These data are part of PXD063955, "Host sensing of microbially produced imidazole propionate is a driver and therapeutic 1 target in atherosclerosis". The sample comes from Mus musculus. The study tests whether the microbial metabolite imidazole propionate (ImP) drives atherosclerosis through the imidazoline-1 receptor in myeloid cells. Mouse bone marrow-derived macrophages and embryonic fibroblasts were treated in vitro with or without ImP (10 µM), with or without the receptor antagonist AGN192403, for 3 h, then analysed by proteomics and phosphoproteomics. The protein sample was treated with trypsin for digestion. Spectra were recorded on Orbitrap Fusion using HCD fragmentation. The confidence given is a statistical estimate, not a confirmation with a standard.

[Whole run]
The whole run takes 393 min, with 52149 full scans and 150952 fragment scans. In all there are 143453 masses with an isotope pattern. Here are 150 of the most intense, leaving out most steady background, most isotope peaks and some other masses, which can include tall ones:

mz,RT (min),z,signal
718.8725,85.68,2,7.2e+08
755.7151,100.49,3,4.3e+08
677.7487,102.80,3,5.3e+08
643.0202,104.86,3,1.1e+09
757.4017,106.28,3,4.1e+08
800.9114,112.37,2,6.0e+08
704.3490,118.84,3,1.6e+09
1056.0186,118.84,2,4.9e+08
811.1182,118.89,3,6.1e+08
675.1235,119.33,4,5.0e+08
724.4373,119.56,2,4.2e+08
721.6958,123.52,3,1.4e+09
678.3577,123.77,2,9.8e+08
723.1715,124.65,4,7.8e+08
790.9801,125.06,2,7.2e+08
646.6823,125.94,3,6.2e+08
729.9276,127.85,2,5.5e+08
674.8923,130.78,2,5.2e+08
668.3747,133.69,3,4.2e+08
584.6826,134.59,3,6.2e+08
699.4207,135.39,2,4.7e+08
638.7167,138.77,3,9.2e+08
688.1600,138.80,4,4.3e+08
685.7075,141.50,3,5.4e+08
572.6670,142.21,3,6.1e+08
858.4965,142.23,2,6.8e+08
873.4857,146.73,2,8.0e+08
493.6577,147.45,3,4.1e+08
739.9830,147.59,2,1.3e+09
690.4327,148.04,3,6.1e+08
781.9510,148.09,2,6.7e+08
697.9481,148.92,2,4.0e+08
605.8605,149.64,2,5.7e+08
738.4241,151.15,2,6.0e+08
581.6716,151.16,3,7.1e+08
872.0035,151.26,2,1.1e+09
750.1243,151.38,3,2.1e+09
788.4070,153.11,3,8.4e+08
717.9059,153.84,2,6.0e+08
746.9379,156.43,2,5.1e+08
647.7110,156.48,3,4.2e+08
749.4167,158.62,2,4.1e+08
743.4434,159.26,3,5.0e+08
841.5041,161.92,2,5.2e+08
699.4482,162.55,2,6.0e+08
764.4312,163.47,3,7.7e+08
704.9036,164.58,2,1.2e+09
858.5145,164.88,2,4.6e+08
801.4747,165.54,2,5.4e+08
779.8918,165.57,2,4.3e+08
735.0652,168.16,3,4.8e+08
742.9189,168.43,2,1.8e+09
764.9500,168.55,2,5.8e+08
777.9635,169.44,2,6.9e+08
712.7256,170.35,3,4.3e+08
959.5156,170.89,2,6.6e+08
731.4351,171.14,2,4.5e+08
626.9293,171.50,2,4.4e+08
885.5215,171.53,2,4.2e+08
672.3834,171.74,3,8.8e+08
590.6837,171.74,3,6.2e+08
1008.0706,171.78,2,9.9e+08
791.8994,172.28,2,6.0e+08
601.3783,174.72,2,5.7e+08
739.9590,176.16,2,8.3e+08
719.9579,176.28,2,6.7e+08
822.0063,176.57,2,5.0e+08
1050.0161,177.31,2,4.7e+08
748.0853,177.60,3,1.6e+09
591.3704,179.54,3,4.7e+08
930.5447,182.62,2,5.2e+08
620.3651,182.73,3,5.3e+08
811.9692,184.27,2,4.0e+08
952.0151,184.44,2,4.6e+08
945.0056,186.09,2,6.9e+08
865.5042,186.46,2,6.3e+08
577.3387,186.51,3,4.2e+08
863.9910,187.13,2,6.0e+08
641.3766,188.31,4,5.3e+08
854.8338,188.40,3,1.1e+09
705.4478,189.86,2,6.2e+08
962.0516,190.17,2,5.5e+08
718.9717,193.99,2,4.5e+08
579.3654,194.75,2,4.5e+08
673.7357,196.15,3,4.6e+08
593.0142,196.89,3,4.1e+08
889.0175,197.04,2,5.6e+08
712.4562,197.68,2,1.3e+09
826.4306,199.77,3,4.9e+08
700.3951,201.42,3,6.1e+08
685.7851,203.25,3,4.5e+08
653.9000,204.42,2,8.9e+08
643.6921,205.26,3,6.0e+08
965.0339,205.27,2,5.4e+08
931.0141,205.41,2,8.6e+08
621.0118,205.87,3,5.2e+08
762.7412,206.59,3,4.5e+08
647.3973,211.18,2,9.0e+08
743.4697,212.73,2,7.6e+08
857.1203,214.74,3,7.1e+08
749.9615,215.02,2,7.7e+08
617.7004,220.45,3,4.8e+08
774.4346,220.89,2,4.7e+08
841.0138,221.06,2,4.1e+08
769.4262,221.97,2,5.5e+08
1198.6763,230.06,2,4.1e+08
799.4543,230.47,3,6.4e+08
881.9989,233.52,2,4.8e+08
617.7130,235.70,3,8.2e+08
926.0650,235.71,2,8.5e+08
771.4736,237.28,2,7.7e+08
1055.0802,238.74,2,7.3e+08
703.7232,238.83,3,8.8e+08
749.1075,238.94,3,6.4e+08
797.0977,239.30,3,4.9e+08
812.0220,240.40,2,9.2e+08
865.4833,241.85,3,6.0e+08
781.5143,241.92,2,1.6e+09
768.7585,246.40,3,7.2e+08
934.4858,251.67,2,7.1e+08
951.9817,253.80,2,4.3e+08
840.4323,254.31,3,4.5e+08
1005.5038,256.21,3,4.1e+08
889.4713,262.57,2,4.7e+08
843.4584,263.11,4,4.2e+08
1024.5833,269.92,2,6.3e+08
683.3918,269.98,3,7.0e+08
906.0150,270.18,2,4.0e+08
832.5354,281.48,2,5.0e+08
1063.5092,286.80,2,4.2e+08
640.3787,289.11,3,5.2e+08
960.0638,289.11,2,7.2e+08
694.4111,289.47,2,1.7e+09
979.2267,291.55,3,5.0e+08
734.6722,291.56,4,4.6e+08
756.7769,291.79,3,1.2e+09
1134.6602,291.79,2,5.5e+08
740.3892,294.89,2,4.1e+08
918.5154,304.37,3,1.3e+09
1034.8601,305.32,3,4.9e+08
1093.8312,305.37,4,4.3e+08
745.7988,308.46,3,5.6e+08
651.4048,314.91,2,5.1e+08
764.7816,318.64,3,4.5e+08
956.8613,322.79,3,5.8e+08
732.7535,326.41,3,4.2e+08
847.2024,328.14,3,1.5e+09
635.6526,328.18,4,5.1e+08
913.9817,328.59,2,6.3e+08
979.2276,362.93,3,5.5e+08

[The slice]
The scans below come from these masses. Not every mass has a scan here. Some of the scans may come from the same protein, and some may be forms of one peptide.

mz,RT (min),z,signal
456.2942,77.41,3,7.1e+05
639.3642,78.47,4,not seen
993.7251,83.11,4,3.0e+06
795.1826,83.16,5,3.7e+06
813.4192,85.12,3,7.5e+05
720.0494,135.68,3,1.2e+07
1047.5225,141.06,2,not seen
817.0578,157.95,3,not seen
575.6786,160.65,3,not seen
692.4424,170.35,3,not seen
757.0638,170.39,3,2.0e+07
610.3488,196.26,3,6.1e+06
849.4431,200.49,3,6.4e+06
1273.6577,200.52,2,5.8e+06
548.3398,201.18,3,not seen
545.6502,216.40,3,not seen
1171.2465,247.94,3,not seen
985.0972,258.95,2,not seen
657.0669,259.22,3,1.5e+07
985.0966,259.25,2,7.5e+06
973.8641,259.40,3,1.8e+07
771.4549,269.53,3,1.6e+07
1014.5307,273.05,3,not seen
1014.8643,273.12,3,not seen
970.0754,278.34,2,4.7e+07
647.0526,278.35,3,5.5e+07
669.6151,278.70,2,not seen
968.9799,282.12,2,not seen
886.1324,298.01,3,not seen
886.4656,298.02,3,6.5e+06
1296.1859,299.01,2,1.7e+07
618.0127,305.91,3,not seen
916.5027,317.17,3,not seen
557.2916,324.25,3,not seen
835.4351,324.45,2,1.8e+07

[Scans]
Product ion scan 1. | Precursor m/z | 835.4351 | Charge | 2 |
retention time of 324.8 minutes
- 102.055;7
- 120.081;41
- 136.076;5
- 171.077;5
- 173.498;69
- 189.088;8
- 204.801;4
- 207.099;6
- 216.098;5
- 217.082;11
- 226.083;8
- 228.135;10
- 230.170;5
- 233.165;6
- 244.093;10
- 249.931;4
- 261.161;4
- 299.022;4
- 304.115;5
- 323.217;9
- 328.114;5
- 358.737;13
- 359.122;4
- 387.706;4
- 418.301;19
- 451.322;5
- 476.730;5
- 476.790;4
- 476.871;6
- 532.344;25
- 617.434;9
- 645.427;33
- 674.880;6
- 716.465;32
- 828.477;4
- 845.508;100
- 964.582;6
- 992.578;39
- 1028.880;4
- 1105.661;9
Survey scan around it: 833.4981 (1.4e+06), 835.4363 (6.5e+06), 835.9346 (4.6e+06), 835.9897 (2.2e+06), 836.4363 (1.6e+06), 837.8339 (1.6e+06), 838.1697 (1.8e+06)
Peak annotations:
* 102.055 = immonium E
* 120.081 = immonium F
* 189.088 = y2-H2O
* 207.099 = y2
* 216.098 = int. NE-CO
* 217.082 = int. DT
* 226.083 = int. NE-H2O
* 228.135 = int. NL
* 233.165 = int. FL-CO
* 244.093 = int. NE
* 261.161 = int. FL
* 304.115 = y3-H2O
* 359.122 = int. NED
* 418.301 = b1
* 532.344 = b2
* 617.434 = a3
* 645.427 = b3
* 716.465 = b4
* 828.477 = b5-NH3
* 845.508 = b5
* 964.582 = a6
* 992.578 = b6
* 1105.661 = b7
First choice: [+304.2071]-LNLAEFLNEDTS, 99%
From: Non-SMC condensin I complex, subunit G (Ncapg, E9PWG6)

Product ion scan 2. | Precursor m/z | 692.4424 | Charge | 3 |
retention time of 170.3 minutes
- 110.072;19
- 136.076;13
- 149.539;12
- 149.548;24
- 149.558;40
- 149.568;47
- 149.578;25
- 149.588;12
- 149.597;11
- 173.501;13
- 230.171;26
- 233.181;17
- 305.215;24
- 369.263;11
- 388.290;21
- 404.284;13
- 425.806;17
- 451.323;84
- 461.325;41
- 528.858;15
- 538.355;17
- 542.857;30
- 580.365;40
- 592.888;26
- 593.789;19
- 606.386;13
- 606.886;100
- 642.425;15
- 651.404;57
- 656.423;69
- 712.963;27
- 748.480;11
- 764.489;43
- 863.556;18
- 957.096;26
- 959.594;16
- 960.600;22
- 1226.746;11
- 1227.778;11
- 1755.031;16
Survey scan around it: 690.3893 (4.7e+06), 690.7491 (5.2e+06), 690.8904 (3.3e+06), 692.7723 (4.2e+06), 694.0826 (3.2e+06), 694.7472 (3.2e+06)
Peak annotations:
* 136.076 = immonium Y
* 305.215 = cleaved tag
* 369.263 = b1 2+
* 425.806 = b2 2+
* 451.323 = y1
* 461.325 = b3 2+
* 542.857 = b4 2+
* 580.365 = y2
* 606.886 = b5 2+
* 651.404 = y3
* 656.423 = b6 2+
* 712.963 = b7 2+
* 748.480 = b8 2+
* 764.489 = y4
* 863.556 = y5
First choice: [+304.2071]-K[+304.2071]LAYQVLAEK[+304.2071], 99%
From: Non-SMC condensin I complex, subunit G (Ncapg, E9PWG6)

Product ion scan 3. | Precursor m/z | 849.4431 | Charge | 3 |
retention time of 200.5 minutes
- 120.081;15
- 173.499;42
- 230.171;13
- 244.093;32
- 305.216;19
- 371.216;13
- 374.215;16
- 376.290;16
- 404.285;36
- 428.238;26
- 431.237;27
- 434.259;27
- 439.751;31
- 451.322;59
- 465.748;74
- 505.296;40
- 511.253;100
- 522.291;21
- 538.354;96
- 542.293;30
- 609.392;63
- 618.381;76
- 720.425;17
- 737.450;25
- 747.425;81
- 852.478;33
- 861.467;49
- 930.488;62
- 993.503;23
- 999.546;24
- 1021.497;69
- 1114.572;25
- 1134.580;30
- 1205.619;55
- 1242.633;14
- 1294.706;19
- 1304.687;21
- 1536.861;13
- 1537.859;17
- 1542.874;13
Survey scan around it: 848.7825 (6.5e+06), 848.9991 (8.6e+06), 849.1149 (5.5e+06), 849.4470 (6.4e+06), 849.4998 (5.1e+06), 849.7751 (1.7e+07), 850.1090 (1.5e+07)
Peak annotations:
* 120.081 = immonium F
* 244.093 = int. EN
* 305.216 = cleaved tag
* 434.259 = b1
* 451.322 = y1
* 505.296 = b2
* 538.354 = y2
* 609.392 = y3
* 618.381 = b3
* 720.425 = y4-NH3
* 737.450 = y4
* 747.425 = b4
* 852.478 = y5
* 861.467 = b5
* 993.503 = a6
* 999.546 = y6
* 1021.497 = b6
* 1114.572 = y7
* 1134.580 = b7
* 1205.619 = b8
* 1242.633 = y8
* 1304.687 = b9
First choice: [+304.2071]-EALENC[+57.0215]IAVQDFDQASK[+304.2071], 99%
From: Non-SMC condensin I complex, subunit G (Ncapg, E9PWG6)

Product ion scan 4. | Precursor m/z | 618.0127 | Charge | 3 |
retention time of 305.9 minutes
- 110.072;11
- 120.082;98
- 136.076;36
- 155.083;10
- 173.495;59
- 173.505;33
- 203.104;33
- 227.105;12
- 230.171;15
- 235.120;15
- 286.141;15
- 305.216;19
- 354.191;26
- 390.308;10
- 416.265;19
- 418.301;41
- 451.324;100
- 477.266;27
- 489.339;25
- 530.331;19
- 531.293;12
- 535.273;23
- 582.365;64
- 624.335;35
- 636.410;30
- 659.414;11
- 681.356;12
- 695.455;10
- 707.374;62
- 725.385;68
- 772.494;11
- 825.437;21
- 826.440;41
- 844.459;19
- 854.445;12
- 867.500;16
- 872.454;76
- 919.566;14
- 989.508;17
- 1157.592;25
Peak annotations:
* 120.082 = immonium F
* 286.141 = int. IGD
* 305.216 = cleaved tag
* 451.324 = y1
* 477.266 = b2
* 582.365 = y2
* 624.335 = b3
* 695.455 = y3
* 707.374 = b4-H2O
* 725.385 = b4
* 844.459 = a5
* 854.445 = b5-H2O
* 867.500 = y5
* 872.454 = b5
* 1157.592 = b8
First choice: [+304.2071]-GDFTFIGDLMK[+304.2071], 99%
From: Non-SMC condensin I complex, subunit G (Ncapg, E9PWG6)

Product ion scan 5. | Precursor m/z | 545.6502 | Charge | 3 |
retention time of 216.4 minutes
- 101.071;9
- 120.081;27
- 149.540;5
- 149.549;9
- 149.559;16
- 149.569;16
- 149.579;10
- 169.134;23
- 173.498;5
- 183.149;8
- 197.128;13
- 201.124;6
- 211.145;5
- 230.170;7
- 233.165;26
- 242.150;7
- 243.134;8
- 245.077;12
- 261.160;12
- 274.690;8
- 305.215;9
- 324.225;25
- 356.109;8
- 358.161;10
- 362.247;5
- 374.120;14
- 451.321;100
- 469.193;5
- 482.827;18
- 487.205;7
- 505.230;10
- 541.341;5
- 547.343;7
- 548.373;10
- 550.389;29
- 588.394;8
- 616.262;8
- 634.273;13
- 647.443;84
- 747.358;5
Peak annotations:
* 101.071 = immonium Q
* 120.081 = immonium F
* 169.134 = int. PV-CO
* 183.149 = int. IP-CO
* 197.128 = int. PV
* 211.145 = int. IP
* 233.165 = a2
* 242.150 = int. LQ
* 243.134 = int. IE
* 245.077 = int. ED
* 261.160 = b2
* 305.215 = cleaved tag
* 324.225 = y3 2+
* 356.109 = int. EDE-H2O
* 358.161 = int. IED
* 374.120 = int. EDE
* 451.321 = y1
* 487.205 = int. IEDE
* 505.230 = b4
* 550.389 = y2
* 616.262 = b5-H2O
* 634.273 = b5
* 647.443 = y3
* 747.358 = b6
First choice: FIEDELQIPVK[+304.2071], 99%
From: Adenylosuccinate synthetase isozyme 2 (Adss2, P46664)

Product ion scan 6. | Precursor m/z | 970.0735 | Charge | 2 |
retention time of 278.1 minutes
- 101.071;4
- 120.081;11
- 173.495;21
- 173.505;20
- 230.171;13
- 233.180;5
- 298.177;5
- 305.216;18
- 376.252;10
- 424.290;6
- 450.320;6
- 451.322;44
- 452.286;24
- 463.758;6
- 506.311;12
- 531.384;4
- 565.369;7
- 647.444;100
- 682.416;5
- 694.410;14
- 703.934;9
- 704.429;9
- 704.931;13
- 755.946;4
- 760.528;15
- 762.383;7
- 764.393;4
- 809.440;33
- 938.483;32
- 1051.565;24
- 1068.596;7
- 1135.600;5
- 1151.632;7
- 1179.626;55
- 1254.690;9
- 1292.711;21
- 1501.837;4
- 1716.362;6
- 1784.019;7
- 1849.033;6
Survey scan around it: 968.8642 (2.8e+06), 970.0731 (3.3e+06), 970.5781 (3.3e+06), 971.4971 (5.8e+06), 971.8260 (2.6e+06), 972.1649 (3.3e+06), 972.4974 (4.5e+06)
Compared with scan 5, this peptide measures about 304.20 Da heavier. Recurring here: that scan's y1 and y3. Shifted by that mass: scan 5's b2 to 565.369, b4 to 809.440, b5 to 938.483, b6 to 1051.565.
Peak annotations:
* 101.071 = immonium Q
* 120.081 = immonium F
* 305.216 = cleaved tag
* 424.290 = a1
* 451.322 = y1
* 452.286 = b1
* 565.369 = b2
* 647.444 = y3
* 694.410 = b3
* 760.528 = y4
* 809.440 = b4
* 938.483 = b5
* 1051.565 = b6
* 1151.632 = a7
* 1179.626 = b7
* 1292.711 = b8
First choice: [+304.2071]-FIEDELQIPVK[+304.2071], 99%
From: Adenylosuccinate synthetase isozyme 2 (Adss2, P46664)

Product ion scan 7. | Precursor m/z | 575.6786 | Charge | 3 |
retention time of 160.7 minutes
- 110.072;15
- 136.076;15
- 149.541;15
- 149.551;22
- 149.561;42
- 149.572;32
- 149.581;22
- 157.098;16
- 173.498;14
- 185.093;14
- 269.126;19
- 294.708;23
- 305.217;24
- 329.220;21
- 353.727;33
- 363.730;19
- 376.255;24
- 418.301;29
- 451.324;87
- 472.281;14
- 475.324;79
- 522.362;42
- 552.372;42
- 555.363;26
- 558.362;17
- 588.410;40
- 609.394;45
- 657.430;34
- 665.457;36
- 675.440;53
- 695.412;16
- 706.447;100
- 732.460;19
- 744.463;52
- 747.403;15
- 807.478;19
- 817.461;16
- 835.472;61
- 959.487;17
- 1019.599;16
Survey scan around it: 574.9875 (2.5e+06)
Peak annotations:
* 157.098 = int. PS-CO
* 185.093 = int. PS
* 305.217 = cleaved tag
* 353.727 = y4 2+
* 376.255 = b1
* 451.324 = y1
* 475.324 = b2
* 522.362 = y2
* 588.410 = b3
* 609.394 = y3
* 657.430 = b4-H2O
* 675.440 = b4
* 706.447 = y4
* 807.478 = a5
* 817.461 = b5-H2O
* 835.472 = b5
* 1019.599 = b7
First choice: [+304.2071]-AVLSC[+57.0215]IAPSAK[+304.2071], 99%
From: Non-SMC condensin I complex, subunit G (Ncapg, E9PWG6)

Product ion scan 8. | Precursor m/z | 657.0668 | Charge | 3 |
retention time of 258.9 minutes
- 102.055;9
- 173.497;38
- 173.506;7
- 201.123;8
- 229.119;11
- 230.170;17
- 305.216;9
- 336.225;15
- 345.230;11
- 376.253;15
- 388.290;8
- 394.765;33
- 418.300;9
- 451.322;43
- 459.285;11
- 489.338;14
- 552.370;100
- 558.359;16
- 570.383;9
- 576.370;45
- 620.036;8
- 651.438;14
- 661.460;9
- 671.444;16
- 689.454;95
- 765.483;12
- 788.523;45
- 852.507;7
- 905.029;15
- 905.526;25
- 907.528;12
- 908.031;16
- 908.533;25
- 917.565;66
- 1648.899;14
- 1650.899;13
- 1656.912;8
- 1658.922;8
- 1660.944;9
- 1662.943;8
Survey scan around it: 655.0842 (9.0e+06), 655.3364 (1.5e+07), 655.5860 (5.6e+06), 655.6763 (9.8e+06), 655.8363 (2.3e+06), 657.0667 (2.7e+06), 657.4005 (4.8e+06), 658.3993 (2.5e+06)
Peak annotations:
* 102.055 = immonium E
* 201.123 = int. LS
* 229.119 = int. VE
* 305.216 = cleaved tag
* 376.253 = b1
* 451.322 = y1
* 489.338 = b2
* 552.370 = y2
* 558.359 = b3-H2O
* 576.370 = b3
* 651.438 = y3
* 661.460 = a4
* 671.444 = b4-H2O
* 689.454 = b4
* 765.483 = y4
* 788.523 = b5
* 852.507 = y5
* 917.565 = b6
First choice: [+304.2071]-ALSLVELSSNVTK[+304.2071], 99%
From: Non-SMC condensin I complex, subunit G (Ncapg, E9PWG6)

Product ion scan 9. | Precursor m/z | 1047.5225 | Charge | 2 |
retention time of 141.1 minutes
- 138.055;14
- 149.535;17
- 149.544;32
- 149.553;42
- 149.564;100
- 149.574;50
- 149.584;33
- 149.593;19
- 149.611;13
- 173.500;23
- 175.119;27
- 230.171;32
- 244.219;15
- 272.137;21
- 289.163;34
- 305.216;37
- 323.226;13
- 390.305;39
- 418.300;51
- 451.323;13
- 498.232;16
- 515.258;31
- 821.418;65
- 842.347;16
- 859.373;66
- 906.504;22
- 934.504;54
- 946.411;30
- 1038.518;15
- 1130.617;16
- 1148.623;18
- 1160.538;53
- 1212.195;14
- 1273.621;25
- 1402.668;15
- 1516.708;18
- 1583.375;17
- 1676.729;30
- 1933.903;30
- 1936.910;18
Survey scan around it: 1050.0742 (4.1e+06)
Peak annotations:
* 175.119 = y1
* 272.137 = y2-NH3
* 289.163 = y2
* 305.216 = cleaved tag
* 390.305 = a1
* 418.300 = b1
* 498.232 = y4-NH3
* 515.258 = y4
* 821.418 = b4
* 842.347 = y7-NH3
* 859.373 = y7
* 906.504 = a5
* 934.504 = b5
* 946.411 = y8
* 1038.518 = precursor-H2O 2+
* 1130.617 = b7-H2O
* 1148.623 = b7
* 1160.538 = y10
* 1273.621 = y11
* 1402.668 = y12
* 1516.708 = y13
* 1676.729 = y14
First choice: [+304.2071]-IC[+57.0215]NEILTSPC[+57.0215]SPENR, 99%
From: Non-SMC condensin I complex, subunit G (Ncapg, E9PWG6)

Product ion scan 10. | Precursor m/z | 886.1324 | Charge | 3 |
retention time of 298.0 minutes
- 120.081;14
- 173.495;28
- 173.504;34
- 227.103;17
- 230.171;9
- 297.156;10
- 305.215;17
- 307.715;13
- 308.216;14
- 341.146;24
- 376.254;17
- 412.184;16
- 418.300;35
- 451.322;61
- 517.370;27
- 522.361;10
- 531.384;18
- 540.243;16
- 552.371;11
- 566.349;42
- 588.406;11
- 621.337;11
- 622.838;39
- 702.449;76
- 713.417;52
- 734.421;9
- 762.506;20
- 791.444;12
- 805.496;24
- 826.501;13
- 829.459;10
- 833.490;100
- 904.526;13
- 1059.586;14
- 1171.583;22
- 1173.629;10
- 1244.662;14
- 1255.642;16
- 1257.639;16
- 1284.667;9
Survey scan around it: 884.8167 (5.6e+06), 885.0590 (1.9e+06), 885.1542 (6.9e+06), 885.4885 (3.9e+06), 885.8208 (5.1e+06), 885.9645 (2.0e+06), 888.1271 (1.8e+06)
Peak annotations:
* 120.081 = immonium F
* 227.103 = int. PE
* 305.215 = cleaved tag
* 341.146 = int. PEN
* 412.184 = int. PENA
* 418.300 = b1
* 451.322 = y1
* 531.384 = b2
* 540.243 = int. PENAQ
* 566.349 = y2
* 588.406 = b3
* 702.449 = b4
* 713.417 = y3
* 805.496 = a5
* 826.501 = y4
* 833.490 = b5
* 1059.586 = b7
* 1171.583 = y7
* 1173.629 = b8
* 1244.662 = b9
* 1284.667 = y8
First choice: [+304.2071]-LLGNMPENAQIDDDLFDK[+304.2071], 99%
From: Non-SMC condensin I complex, subunit G (Ncapg, E9PWG6)

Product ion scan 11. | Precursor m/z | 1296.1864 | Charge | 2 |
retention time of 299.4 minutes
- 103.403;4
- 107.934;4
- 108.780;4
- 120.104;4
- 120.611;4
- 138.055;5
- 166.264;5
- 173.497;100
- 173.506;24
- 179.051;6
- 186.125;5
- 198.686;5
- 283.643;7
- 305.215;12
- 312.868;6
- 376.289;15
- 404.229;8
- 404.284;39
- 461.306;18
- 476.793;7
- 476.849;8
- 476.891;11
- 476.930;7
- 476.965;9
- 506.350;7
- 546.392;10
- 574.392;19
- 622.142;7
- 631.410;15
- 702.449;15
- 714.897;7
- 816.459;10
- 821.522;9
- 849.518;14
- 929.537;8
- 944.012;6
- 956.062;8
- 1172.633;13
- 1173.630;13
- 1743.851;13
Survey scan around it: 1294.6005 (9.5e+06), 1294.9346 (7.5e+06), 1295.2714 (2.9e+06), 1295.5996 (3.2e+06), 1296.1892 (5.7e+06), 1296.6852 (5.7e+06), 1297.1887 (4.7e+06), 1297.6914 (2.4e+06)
Peak annotations:
* 305.215 = cleaved tag
* 376.289 = a1
* 404.229 = y3
* 404.284 = b1
* 461.306 = b2
* 546.392 = a3
* 574.392 = b3
* 631.410 = b4
* 702.449 = b5
* 816.459 = y7
* 821.522 = a6
* 849.518 = b6
* 929.537 = y8
* 1172.633 = y10
* 1173.630 = y10 isotope
First choice: [+304.2071]-VGIGAFPTEQDNEIGELLQTR, 99%
From: Adenylosuccinate synthetase isozyme 2 (Adss2, P46664)

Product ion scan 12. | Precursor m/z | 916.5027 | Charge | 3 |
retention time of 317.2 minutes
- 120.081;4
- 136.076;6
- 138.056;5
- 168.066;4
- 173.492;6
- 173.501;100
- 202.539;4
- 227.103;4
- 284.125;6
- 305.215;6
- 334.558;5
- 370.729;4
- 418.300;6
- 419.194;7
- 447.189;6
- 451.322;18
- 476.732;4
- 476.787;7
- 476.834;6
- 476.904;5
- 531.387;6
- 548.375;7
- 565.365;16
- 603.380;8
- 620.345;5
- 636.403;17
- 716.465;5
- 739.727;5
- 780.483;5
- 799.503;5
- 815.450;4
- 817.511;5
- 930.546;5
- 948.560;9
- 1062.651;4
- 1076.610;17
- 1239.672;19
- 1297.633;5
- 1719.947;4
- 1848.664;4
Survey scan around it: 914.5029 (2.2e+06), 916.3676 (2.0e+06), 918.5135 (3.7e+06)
Peak annotations:
* 136.076 = immonium Y
* 284.125 = int. PEG
* 305.215 = cleaved tag
* 447.189 = int. YPEG
* 451.322 = y1
* 565.365 = y2
* 603.380 = b3
* 636.403 = y3
* 716.465 = b4
* 799.503 = b5-H2O
* 817.511 = b5
* 930.546 = b6-H2O
* 948.560 = b6
* 1062.651 = y7
* 1076.610 = b7
* 1239.672 = b8
First choice: [+304.2071]-QLGLTMQYPEGYLEALANK[+304.2071], 98%
From: E3 ubiquitin-protein ligase UHRF1 (Uhrf1, Q8VDF2)

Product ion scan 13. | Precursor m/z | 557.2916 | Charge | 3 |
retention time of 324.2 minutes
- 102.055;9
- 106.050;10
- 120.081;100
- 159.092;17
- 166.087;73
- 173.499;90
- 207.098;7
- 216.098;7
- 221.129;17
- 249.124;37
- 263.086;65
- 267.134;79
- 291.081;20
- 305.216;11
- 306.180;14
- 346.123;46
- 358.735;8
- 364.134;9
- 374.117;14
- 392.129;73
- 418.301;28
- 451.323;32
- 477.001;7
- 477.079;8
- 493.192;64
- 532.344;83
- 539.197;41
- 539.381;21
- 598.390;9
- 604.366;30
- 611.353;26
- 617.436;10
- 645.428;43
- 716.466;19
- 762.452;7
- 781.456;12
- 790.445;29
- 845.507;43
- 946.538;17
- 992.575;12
The same neutral mass as scan 1, in a different charge state. Recurring here: that scan's b1, b2, b3, b4, b5, b6 and y2.
Peak annotations:
* 102.055 = immonium E
* 106.050 = y1
* 120.081 = immonium F
* 207.098 = y2
* 305.216 = cleaved tag
* 346.123 = int. EDT
* 418.301 = b1
* 532.344 = b2
* 617.436 = a3
* 645.428 = b3
* 716.466 = b4
* 845.507 = b5
* 992.575 = b6
First choice: [+304.2071]-LNLAEFLNEDTS, 99%
From: Non-SMC condensin I complex, subunit G (Ncapg, E9PWG6)

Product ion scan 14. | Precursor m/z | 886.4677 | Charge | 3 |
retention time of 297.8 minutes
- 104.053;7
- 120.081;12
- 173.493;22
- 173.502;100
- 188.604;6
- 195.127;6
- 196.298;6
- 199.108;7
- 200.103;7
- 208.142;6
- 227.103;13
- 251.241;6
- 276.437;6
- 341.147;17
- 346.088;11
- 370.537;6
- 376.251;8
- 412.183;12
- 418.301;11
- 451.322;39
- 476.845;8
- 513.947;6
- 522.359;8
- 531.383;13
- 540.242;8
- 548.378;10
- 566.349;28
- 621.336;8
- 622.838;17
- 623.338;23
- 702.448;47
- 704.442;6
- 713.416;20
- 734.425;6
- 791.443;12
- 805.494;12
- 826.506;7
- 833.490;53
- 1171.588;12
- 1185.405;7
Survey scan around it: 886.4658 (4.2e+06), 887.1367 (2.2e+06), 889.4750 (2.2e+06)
Peak annotations:
* 104.053 = immonium M
* 120.081 = immonium F
* 199.108 = int. PE-CO
* 200.103 = int. AQ
* 227.103 = int. PE
* 341.147 = int. PEN
* 346.088 = int. DDD
* 412.183 = int. PENA
* 418.301 = b1
* 451.322 = y1
* 531.383 = b2
* 540.242 = int. PENAQ
* 566.349 = y2
* 702.448 = b4
* 713.416 = y3
* 805.494 = a5
* 826.506 = y4
* 833.490 = b5
* 1171.588 = y7
First choice: [+304.2071]-LLGNMPENAQIDDDLFDK[+304.2071] as its M+1 isotope, 98%
From: Non-SMC condensin I complex, subunit G (Ncapg, E9PWG6)

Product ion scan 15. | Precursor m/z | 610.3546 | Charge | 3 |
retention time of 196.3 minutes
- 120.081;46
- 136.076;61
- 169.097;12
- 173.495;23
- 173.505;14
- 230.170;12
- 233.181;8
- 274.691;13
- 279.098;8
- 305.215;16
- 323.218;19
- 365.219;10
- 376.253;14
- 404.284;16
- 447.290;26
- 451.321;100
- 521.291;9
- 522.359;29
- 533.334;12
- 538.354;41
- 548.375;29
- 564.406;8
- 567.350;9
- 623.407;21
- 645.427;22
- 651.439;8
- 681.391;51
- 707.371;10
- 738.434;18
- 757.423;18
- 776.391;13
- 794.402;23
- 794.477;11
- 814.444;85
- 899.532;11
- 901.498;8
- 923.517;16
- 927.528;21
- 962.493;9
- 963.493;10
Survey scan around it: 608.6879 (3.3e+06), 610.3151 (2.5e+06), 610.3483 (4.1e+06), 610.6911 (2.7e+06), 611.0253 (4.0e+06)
Peak annotations:
* 120.081 = immonium F
* 136.076 = immonium Y
* 274.691 = y2 2+
* 305.215 = cleaved tag
* 323.218 = y3 2+
* 404.284 = b1
* 451.321 = y1
* 548.375 = y2
* 567.350 = b2
* 645.427 = y3
* 681.391 = b3
* 794.477 = b4
* 923.517 = b5
First choice: [+304.2071]-VYNIEFNPPK[+304.2071], 99%
From: GTP:AMP phosphotransferase AK3, mitochondrial (Ak3, Q9WTP7)
Further peaks fit a co-eluting peptide: [+304.2071]-AAYFGIYDTAK[+304.2071], 3+, precursor 610.01. Ions: b2 447.290, y2 522.359, y3 623.407, y4 738.434, b4 757.423, b5 814.444, y5 901.498, b6 927.528

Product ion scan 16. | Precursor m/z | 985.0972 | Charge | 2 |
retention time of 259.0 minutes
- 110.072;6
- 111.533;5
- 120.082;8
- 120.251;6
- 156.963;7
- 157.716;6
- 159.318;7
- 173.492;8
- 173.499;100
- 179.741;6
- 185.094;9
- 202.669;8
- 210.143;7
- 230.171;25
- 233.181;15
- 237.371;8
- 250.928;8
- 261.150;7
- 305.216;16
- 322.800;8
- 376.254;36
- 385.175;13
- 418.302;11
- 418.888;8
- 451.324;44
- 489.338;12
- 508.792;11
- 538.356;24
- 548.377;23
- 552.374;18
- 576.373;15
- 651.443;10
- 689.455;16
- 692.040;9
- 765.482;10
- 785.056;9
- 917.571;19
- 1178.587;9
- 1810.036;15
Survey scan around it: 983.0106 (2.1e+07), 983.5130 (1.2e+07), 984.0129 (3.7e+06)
The same neutral mass as scan 8, at another charge and at about the same time. Shared peaks include scan 8's b2, b3, b4, b6, y1, y2, y3 and y4.
Peak annotations:
* 305.216 = cleaved tag
* 376.254 = b1
* 451.324 = y1
* 489.338 = b2
* 548.377 = a3
* 552.374 = y2
* 576.373 = b3
* 651.443 = y3
* 689.455 = b4
* 765.482 = y4
* 917.571 = b6
First choice: [+304.2071]-ALSLVELSSNVTK[+304.2071], 99%
From: Non-SMC condensin I complex, subunit G (Ncapg, E9PWG6)

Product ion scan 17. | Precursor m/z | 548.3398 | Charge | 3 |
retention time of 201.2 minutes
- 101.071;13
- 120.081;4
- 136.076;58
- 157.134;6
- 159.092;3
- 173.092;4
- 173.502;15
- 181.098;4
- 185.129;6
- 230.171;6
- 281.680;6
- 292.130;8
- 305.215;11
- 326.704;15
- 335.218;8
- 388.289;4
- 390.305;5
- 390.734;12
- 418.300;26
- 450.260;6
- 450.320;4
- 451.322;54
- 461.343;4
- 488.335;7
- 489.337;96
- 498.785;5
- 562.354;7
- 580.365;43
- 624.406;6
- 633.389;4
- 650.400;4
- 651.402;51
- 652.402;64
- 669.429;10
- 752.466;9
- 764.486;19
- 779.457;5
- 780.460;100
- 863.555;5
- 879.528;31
Compared with scan 2, this peptide measures about 432.31 Da lighter. The peaks in common include that scan's y1, y2, y3, y4 and y5.
Peak annotations:
* 101.071 = immonium Q
* 136.076 = immonium Y
* 157.134 = int. LA-CO
* 185.129 = int. LA
* 281.680 = y2-H2O 2+
* 292.130 = int. YQ
* 305.215 = cleaved tag
* 390.305 = a1
* 418.300 = b1
* 451.322 = y1
* 461.343 = a2
* 489.337 = b2
* 562.354 = y2-H2O
* 580.365 = y2
* 624.406 = a3
* 633.389 = y3-H2O
* 651.402 = y3
* 652.402 = b3
* 752.466 = a4
* 764.486 = y4
* 780.460 = b4
* 863.555 = y5
* 879.528 = b5
First choice: [+304.2071]-LAYQVLAEK[+304.2071], 99%
From: Non-SMC condensin I complex, subunit G (Ncapg, E9PWG6)

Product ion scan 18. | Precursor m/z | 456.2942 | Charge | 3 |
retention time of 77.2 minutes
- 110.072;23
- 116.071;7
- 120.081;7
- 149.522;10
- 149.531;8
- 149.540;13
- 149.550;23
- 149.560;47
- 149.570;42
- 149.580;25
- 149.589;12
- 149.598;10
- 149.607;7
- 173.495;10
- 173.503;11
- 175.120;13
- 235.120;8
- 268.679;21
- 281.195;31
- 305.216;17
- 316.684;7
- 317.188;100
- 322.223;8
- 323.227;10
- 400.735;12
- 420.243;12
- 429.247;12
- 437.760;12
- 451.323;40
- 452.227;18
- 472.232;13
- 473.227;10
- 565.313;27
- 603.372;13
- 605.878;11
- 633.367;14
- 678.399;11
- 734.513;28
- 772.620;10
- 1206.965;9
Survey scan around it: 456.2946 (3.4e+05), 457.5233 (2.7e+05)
Peak annotations: none
First choice: no peptide assigned

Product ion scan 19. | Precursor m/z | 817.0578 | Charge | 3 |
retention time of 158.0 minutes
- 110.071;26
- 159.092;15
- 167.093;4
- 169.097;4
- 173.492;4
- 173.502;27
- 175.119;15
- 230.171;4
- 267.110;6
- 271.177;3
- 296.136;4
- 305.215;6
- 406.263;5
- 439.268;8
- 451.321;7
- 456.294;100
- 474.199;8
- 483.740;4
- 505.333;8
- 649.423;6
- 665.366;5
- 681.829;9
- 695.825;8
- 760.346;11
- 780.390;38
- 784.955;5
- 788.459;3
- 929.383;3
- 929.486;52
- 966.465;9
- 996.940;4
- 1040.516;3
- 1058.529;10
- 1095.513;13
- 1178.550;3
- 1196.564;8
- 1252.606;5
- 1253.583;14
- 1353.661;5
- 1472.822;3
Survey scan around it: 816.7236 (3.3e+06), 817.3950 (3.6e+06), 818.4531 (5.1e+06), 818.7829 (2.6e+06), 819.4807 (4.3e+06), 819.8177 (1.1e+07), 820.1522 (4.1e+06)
Peak annotations: none
First choice: not identified
Part of the spectrum fits: [+304.2071]-TVC[+57.0215]DWETGHEPFNDPALR, 3+, precursor 816.72. Ions: y1 175.119, y4 456.294, b2 505.333, b3 665.366, b4 780.390, y8 929.486, b5 966.465, y9 1058.529, b6 1095.513, b7 1196.564, y11 1252.606, b8 1253.583, y12 1353.661

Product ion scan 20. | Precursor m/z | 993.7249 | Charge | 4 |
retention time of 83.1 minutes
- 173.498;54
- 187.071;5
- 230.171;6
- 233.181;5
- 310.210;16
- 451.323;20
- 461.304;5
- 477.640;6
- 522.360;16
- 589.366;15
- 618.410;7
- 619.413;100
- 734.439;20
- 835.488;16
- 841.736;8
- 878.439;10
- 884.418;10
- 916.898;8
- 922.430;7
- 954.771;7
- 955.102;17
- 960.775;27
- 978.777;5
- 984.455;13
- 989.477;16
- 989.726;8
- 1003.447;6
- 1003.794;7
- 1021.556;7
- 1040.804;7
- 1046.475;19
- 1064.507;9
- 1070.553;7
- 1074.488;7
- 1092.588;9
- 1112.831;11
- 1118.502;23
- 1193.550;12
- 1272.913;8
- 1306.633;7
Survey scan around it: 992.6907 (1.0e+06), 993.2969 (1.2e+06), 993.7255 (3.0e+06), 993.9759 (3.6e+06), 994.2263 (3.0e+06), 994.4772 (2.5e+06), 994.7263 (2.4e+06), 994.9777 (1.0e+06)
Peak annotations:
* 187.071 = int. EG
* 310.210 = y3 2+
* 451.323 = y1
* 461.304 = b2
* 522.360 = y2
* 589.366 = b3
* 619.413 = y3
* 734.439 = y4
* 835.488 = y5
* 878.439 = b5
* 884.418 = b17 3+
* 916.898 = b13 2+
* 922.430 = b18 3+
* 960.775 = b19 3+
* 984.455 = b20 3+
* 989.477 = precursor-NH3 4+
* 989.726 = precursor-NH3 4+ isotope
* 1021.556 = y7
* 1046.475 = b22 3+
* 1064.507 = b7
* 1070.553 = y14 2+
* 1092.588 = y8
* 1118.502 = b24 3+
* 1193.550 = b8
* 1306.633 = b9
First choice: [+304.2071]-GVQC[+57.0215]EGEEINC[+57.0215]HDK[+304.2071]QEENDAGETDPAK[+304.2071], 99%
From: Non-SMC condensin I complex, subunit G (Ncapg, E9PWG6)

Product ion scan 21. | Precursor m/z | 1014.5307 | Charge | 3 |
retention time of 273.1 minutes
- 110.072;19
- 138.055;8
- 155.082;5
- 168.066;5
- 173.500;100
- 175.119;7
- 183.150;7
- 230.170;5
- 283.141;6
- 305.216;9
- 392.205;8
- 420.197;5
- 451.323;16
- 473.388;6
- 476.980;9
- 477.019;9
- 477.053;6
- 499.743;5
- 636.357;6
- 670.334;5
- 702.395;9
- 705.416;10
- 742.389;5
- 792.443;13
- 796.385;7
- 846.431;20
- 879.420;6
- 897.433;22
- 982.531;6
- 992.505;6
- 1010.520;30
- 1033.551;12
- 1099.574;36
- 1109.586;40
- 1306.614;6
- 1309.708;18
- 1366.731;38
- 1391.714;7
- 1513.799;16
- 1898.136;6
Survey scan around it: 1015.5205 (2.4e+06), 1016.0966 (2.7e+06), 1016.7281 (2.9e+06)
Peak annotations:
* 110.072 = immonium H
* 155.082 = int. GP
* 175.119 = y1
* 283.141 = int. PAN
* 305.216 = cleaved tag
* 420.197 = int. PANH
* 636.357 = b3
* 796.385 = b4
* 846.431 = y7
* 879.420 = b5-H2O
* 897.433 = b5
* 992.505 = b6-H2O
* 1010.520 = b6
* 1099.574 = y10
* 1109.586 = b7
* 1309.708 = y12
* 1366.731 = y13
* 1391.714 = b10
* 1513.799 = y14
First choice: [+304.2071]-TTEC[+57.0215]TIVPANHFGPIPGVPVGTMWR, 99%
From: E3 ubiquitin-protein ligase UHRF1 (Uhrf1, Q8VDF2)

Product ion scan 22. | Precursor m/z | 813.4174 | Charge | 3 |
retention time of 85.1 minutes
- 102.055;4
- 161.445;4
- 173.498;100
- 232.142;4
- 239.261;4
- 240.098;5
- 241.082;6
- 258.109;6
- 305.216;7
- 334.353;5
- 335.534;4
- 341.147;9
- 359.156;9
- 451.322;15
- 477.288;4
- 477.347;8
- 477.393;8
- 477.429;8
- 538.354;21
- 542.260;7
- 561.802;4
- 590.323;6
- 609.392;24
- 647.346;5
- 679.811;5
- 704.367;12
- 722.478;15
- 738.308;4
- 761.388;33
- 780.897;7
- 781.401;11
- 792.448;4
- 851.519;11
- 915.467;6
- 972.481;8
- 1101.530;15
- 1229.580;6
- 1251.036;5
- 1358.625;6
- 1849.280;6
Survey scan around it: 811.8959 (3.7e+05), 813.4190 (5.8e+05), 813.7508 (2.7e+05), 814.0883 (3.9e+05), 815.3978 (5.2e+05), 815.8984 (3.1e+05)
Peak annotations:
* 102.055 = immonium E
* 240.098 = int. EQ-H2O
* 258.109 = int. EQ
* 305.216 = cleaved tag
* 341.147 = int. PGGE
* 359.156 = int. QET
* 451.322 = y1
* 538.354 = y2
* 590.323 = b5
* 609.392 = y3
* 647.346 = b6
* 704.367 = b7
* 722.478 = y4
* 761.388 = b8
* 851.519 = y5
* 915.467 = b10
* 972.481 = b11
* 1101.530 = b12
* 1229.580 = b13
* 1358.625 = b14
First choice: [+304.2071]-GGGGGGGGPGGEQETQELASK[+304.2071], 99%
From: Transcriptional regulator protein Pur-beta (Purb, O35295)

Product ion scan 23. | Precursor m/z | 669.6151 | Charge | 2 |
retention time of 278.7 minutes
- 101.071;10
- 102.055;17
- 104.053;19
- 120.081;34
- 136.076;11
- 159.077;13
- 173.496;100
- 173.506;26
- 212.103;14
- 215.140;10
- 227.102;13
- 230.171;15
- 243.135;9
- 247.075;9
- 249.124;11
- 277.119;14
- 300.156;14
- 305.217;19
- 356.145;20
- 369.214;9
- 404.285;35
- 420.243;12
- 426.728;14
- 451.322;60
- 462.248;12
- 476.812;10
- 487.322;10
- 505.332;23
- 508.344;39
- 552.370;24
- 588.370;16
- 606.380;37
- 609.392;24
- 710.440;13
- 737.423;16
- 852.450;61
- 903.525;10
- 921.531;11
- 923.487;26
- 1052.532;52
Peak annotations: none
First choice: no confident match

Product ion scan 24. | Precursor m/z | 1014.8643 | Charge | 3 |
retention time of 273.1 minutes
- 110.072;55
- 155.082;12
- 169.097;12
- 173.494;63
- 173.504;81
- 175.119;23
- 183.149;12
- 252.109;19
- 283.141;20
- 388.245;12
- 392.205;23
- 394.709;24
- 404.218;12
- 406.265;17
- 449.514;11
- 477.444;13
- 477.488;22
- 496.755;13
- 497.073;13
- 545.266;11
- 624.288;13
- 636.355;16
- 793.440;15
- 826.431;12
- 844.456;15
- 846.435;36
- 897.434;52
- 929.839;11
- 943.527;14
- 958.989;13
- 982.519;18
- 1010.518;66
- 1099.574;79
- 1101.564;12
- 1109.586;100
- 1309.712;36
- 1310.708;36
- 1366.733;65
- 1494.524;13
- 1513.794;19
Peak annotations:
* 110.072 = immonium H
* 155.082 = int. GP
* 169.097 = int. PA
* 175.119 = y1
* 252.109 = int. NH
* 283.141 = int. PAN
* 406.265 = b1
* 624.288 = int. PANHFG
* 636.355 = b3
* 846.435 = y7
* 897.434 = b5
* 982.519 = a6
* 1010.518 = b6
* 1099.574 = y10
* 1109.586 = b7
* 1309.712 = y12
* 1310.708 = y12 isotope
* 1366.733 = y13
* 1513.794 = y14
First choice: [+304.2071]-TTEC[+57.0215]TIVPANHFGPIPGVPVGTMWR as its M+1 isotope, 90%
From: E3 ubiquitin-protein ligase UHRF1 (Uhrf1, Q8VDF2)

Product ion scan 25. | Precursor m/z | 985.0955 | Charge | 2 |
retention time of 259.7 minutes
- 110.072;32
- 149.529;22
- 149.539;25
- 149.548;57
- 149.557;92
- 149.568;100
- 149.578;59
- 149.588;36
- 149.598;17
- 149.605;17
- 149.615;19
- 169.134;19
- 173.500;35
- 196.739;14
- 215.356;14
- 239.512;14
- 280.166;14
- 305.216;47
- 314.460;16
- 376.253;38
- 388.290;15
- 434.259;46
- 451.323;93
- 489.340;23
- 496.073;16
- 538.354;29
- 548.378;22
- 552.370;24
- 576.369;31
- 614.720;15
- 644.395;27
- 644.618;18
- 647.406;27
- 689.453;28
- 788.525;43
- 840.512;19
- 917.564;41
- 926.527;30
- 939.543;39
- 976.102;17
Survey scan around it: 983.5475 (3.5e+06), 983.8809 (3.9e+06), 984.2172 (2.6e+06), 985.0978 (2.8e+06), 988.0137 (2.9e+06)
Same neutral mass as scan 8, in a different charge state. Recurring here: that scan's b1, b2, b3, b4, b5, b6, y1 and y2.
Peak annotations:
* 305.216 = cleaved tag
* 376.253 = b1
* 451.323 = y1
* 489.340 = b2
* 548.378 = a3
* 552.370 = y2
* 576.369 = b3
* 689.453 = b4
* 788.525 = b5
* 917.564 = b6
* 939.543 = y6
* 976.102 = precursor-H2O 2+
First choice: [+304.2071]-ALSLVELSSNVTK[+304.2071], 99%
From: Non-SMC condensin I complex, subunit G (Ncapg, E9PWG6)

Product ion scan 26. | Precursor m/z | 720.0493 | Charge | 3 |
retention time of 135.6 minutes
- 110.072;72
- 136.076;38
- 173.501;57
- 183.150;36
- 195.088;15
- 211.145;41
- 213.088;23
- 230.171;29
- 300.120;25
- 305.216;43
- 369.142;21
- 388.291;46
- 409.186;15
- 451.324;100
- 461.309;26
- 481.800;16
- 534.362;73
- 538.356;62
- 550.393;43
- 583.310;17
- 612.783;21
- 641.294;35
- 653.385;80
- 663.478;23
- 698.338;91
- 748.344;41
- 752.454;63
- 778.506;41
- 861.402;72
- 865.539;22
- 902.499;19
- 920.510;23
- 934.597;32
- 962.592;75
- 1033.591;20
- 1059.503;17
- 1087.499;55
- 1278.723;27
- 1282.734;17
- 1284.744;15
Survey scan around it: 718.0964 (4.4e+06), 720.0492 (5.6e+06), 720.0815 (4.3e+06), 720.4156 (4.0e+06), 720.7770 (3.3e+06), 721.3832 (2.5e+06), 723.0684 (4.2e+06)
Peak annotations:
* 110.072 = immonium H
* 136.076 = immonium Y
* 195.088 = int. HG
* 305.216 = cleaved tag
* 409.186 = int. HGVD
* 451.324 = y1
* 550.393 = y2
* 583.310 = b2
* 612.783 = b7 2+
* 641.294 = b8 2+
* 663.478 = y3
* 698.338 = b3
* 748.344 = b10 2+
* 778.506 = y4
* 861.402 = b4
* 934.597 = y6
* 1059.503 = a6
* 1087.499 = b6
First choice: [+304.2071]-YDDYPEHGVDIVK[+304.2071], 99%
From: E3 ubiquitin-protein ligase UHRF1 (Uhrf1, Q8VDF2)

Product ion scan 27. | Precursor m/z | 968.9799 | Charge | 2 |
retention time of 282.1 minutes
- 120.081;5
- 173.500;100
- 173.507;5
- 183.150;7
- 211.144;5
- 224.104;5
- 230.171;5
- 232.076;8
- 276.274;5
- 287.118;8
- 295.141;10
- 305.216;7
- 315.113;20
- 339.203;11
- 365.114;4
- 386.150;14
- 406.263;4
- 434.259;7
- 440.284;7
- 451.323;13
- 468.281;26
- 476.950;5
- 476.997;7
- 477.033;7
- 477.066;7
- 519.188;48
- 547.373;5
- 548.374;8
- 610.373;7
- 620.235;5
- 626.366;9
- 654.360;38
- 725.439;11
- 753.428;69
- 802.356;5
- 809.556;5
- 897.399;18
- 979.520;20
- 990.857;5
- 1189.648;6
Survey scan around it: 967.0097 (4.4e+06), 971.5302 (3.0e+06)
Peak annotations:
* 183.150 = int. PL-CO
* 211.144 = int. PL
* 232.076 = int. C[+57.0215]A
* 305.216 = cleaved tag
* 315.113 = int. PGC[+57.0215]
* 339.203 = int. PLQ
* 365.114 = y3
* 386.150 = int. PGC[+57.0215]A
* 440.284 = a1
* 468.281 = b1
* 519.188 = y5
* 620.235 = y6
* 626.366 = a2
* 654.360 = b2
* 725.439 = a3
* 753.428 = b3
* 979.520 = b5
* 1189.648 = b7
First choice: [+304.2071]-YWVPEPLQTPGC[+57.0215]AD, 99%
From: Mpv17-like protein 2 (Mpv17l2, Q8VIK2)

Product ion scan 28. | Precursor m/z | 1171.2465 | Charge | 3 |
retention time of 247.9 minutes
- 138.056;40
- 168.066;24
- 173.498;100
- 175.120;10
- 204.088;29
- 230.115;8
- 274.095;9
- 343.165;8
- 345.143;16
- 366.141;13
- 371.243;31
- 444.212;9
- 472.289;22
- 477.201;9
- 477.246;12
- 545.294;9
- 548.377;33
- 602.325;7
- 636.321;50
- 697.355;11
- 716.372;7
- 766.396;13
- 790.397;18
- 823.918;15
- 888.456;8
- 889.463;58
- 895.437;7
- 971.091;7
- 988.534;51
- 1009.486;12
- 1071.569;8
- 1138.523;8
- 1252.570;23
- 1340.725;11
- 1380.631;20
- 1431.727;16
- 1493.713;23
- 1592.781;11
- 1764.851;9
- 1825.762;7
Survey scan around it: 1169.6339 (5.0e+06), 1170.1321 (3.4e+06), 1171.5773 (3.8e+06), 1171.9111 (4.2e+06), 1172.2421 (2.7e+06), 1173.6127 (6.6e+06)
Peak annotations:
* 175.120 = y1
* 230.115 = int. TQ
* 343.165 = int. QDV
* 345.143 = int. TQD
* 371.243 = y3
* 444.212 = int. VTQD
* 472.289 = y4
* 636.321 = b3
* 766.396 = y6
* 790.397 = b5
* 889.463 = b6
* 895.437 = y7
* 988.534 = b7
* 1009.486 = y8
* 1071.569 = b8-H2O
* 1138.523 = y9
* 1252.570 = y10
* 1380.631 = y11
* 1431.727 = b11
* 1493.713 = y12
* 1592.781 = y13
* 1764.851 = y15
First choice: [+304.2071]-ESDPGVVTQDVNTTTAVLQNENEYMTPVR, 99%
From: Non-SMC condensin I complex, subunit G (Ncapg, E9PWG6)

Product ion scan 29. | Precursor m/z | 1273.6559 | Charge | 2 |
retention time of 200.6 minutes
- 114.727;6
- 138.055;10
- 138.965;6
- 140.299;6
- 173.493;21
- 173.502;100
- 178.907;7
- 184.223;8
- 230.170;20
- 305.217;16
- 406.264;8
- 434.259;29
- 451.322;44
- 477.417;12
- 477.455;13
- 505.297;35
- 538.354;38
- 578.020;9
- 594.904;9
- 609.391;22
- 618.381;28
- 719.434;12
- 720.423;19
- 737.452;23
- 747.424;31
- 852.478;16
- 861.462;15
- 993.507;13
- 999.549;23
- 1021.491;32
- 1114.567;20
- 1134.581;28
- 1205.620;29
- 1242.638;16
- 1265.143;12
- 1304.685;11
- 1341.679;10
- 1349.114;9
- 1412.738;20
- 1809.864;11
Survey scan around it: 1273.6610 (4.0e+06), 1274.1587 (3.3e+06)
Same neutral mass as scan 3, at another charge and at about the same time. The peaks in common include that scan's y1, y2, y3, y4, y5, y6, y7 and y8.
Peak annotations:
* 305.217 = cleaved tag
* 406.264 = a1
* 434.259 = b1
* 451.322 = y1
* 505.297 = b2
* 538.354 = y2
* 609.391 = y3
* 618.381 = b3
* 719.434 = y4-H2O
* 720.423 = y4-NH3
* 737.452 = y4
* 747.424 = b4
* 852.478 = y5
* 861.462 = b5
* 993.507 = a6
* 999.549 = y6
* 1021.491 = b6
* 1114.567 = y7
* 1134.581 = b7
* 1205.620 = b8
* 1242.638 = y8
* 1265.143 = precursor-NH3 2+
* 1304.685 = b9
* 1412.738 = y10
* 1809.864 = b13
First choice: [+304.2071]-EALENC[+57.0215]IAVQDFDQASK[+304.2071], 99%
From: Non-SMC condensin I complex, subunit G (Ncapg, E9PWG6)

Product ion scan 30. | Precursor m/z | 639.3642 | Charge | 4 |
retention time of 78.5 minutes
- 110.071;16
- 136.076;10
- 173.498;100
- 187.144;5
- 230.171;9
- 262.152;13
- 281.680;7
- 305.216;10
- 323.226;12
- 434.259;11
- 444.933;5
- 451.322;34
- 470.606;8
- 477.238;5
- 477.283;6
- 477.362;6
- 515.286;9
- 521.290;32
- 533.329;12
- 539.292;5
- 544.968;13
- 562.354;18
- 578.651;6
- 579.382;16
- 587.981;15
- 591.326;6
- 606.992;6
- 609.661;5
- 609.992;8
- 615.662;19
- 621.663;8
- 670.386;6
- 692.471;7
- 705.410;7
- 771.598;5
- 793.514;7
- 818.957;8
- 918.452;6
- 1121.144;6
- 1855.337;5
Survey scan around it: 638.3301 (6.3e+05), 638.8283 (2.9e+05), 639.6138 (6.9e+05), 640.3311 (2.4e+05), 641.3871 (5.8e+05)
Peak annotations:
* 110.071 = immonium H
* 281.680 = y2-NH3 2+
* 305.216 = cleaved tag
* 434.259 = b1
* 444.933 = b6 3+
* 451.322 = y1
* 521.290 = b8 3+
* 533.329 = b2
* 544.968 = b9 3+
* 562.354 = y2-NH3
* 579.382 = y2
* 587.981 = b10 3+
* 621.663 = b11 3+
* 670.386 = b3
* 692.471 = y3
* 793.514 = y4
First choice: [+304.2071]-EVHTEK[+304.2071]NDAETLQK[+304.2071], 99%
From: Non-SMC condensin I complex, subunit G (Ncapg, E9PWG6)

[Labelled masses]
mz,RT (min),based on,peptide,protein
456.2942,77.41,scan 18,no label,-
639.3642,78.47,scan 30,[+304.2071]-EVHTEK[+304.2071]NDAETLQK[+304.2071],Ncapg
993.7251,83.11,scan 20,[+304.2071]-GVQC[+57.0215]EGEEINC[+57.0215]HDK[+304.2071]QEENDAGETDPAK[+304.2071],Ncapg
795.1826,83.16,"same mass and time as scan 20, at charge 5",[+304.2071]-GVQC[+57.0215]EGEEINC[+57.0215]HDK[+304.2071]QEENDAGETDPAK[+304.2071],Ncapg
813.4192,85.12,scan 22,[+304.2071]-GGGGGGGGPGGEQETQELASK[+304.2071],Purb
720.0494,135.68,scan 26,[+304.2071]-YDDYPEHGVDIVK[+304.2071],Uhrf1
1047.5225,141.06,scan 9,[+304.2071]-IC[+57.0215]NEILTSPC[+57.0215]SPENR,Ncapg
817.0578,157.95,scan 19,no label,-
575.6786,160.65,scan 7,[+304.2071]-AVLSC[+57.0215]IAPSAK[+304.2071],Ncapg
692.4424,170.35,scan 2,[+304.2071]-K[+304.2071]LAYQVLAEK[+304.2071],Ncapg
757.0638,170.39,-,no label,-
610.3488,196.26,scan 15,[+304.2071]-VYNIEFNPPK[+304.2071],Ak3
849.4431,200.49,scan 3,[+304.2071]-EALENC[+57.0215]IAVQDFDQASK[+304.2071],Ncapg
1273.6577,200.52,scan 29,[+304.2071]-EALENC[+57.0215]IAVQDFDQASK[+304.2071],Ncapg
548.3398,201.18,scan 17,[+304.2071]-LAYQVLAEK[+304.2071],Ncapg
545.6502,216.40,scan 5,FIEDELQIPVK[+304.2071],Adss2
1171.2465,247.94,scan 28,[+304.2071]-ESDPGVVTQDVNTTTAVLQNENEYMTPVR,Ncapg
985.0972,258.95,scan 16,[+304.2071]-ALSLVELSSNVTK[+304.2071],Ncapg
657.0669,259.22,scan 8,[+304.2071]-ALSLVELSSNVTK[+304.2071],Ncapg
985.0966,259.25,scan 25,[+304.2071]-ALSLVELSSNVTK[+304.2071],Ncapg
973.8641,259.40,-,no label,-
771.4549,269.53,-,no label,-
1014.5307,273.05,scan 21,[+304.2071]-TTEC[+57.0215]TIVPANHFGPIPGVPVGTMWR,Uhrf1
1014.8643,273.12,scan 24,[+304.2071]-TTEC[+57.0215]TIVPANHFGPIPGVPVGTMWR as its M+1 isotope,Uhrf1
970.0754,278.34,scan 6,[+304.2071]-FIEDELQIPVK[+304.2071],Adss2
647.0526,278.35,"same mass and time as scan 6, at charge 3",[+304.2071]-FIEDELQIPVK[+304.2071],Adss2
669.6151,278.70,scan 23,no label,-
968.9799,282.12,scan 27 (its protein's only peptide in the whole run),[+304.2071]-YWVPEPLQTPGC[+57.0215]AD,Mpv17l2 (rests on one peptide)
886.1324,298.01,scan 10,[+304.2071]-LLGNMPENAQIDDDLFDK[+304.2071],Ncapg
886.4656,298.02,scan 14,[+304.2071]-LLGNMPENAQIDDDLFDK[+304.2071] as its M+1 isotope,Ncapg
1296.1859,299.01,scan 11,[+304.2071]-VGIGAFPTEQDNEIGELLQTR,Adss2
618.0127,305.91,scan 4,[+304.2071]-GDFTFIGDLMK[+304.2071],Ncapg
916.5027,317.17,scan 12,[+304.2071]-QLGLTMQYPEGYLEALANK[+304.2071],Uhrf1
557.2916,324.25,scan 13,[+304.2071]-LNLAEFLNEDTS,Ncapg
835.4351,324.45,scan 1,[+304.2071]-LNLAEFLNEDTS,Ncapg

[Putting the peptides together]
- Scans 1, 2, 3, 4, 7, 8, 9, 10, 13, 14, 16, 17, 20, 25, 28, 29 and 30: 12 peptides of Non-SMC condensin I complex, subunit G (Ncapg, E9PWG6). These scans cover residues 125-142, 198-208, 226-235, 387-397, 502-518, 544-557, 662-688, 832-846, 851-863, 898-926 and 993-1004 of its 1004 residues.
- Scans 5, 6 and 11: 2 peptides of Adenylosuccinate synthetase isozyme 2 (Adss2, P46664). These scans cover residues 304-324 and 431-441 of its 456 residues.
- Scans 12, 21, 24 and 26: 3 peptides of E3 ubiquitin-protein ligase UHRF1 (Uhrf1, Q8VDF2). These scans cover residues 184-196, 412-436 and 604-622 of its 782 residues.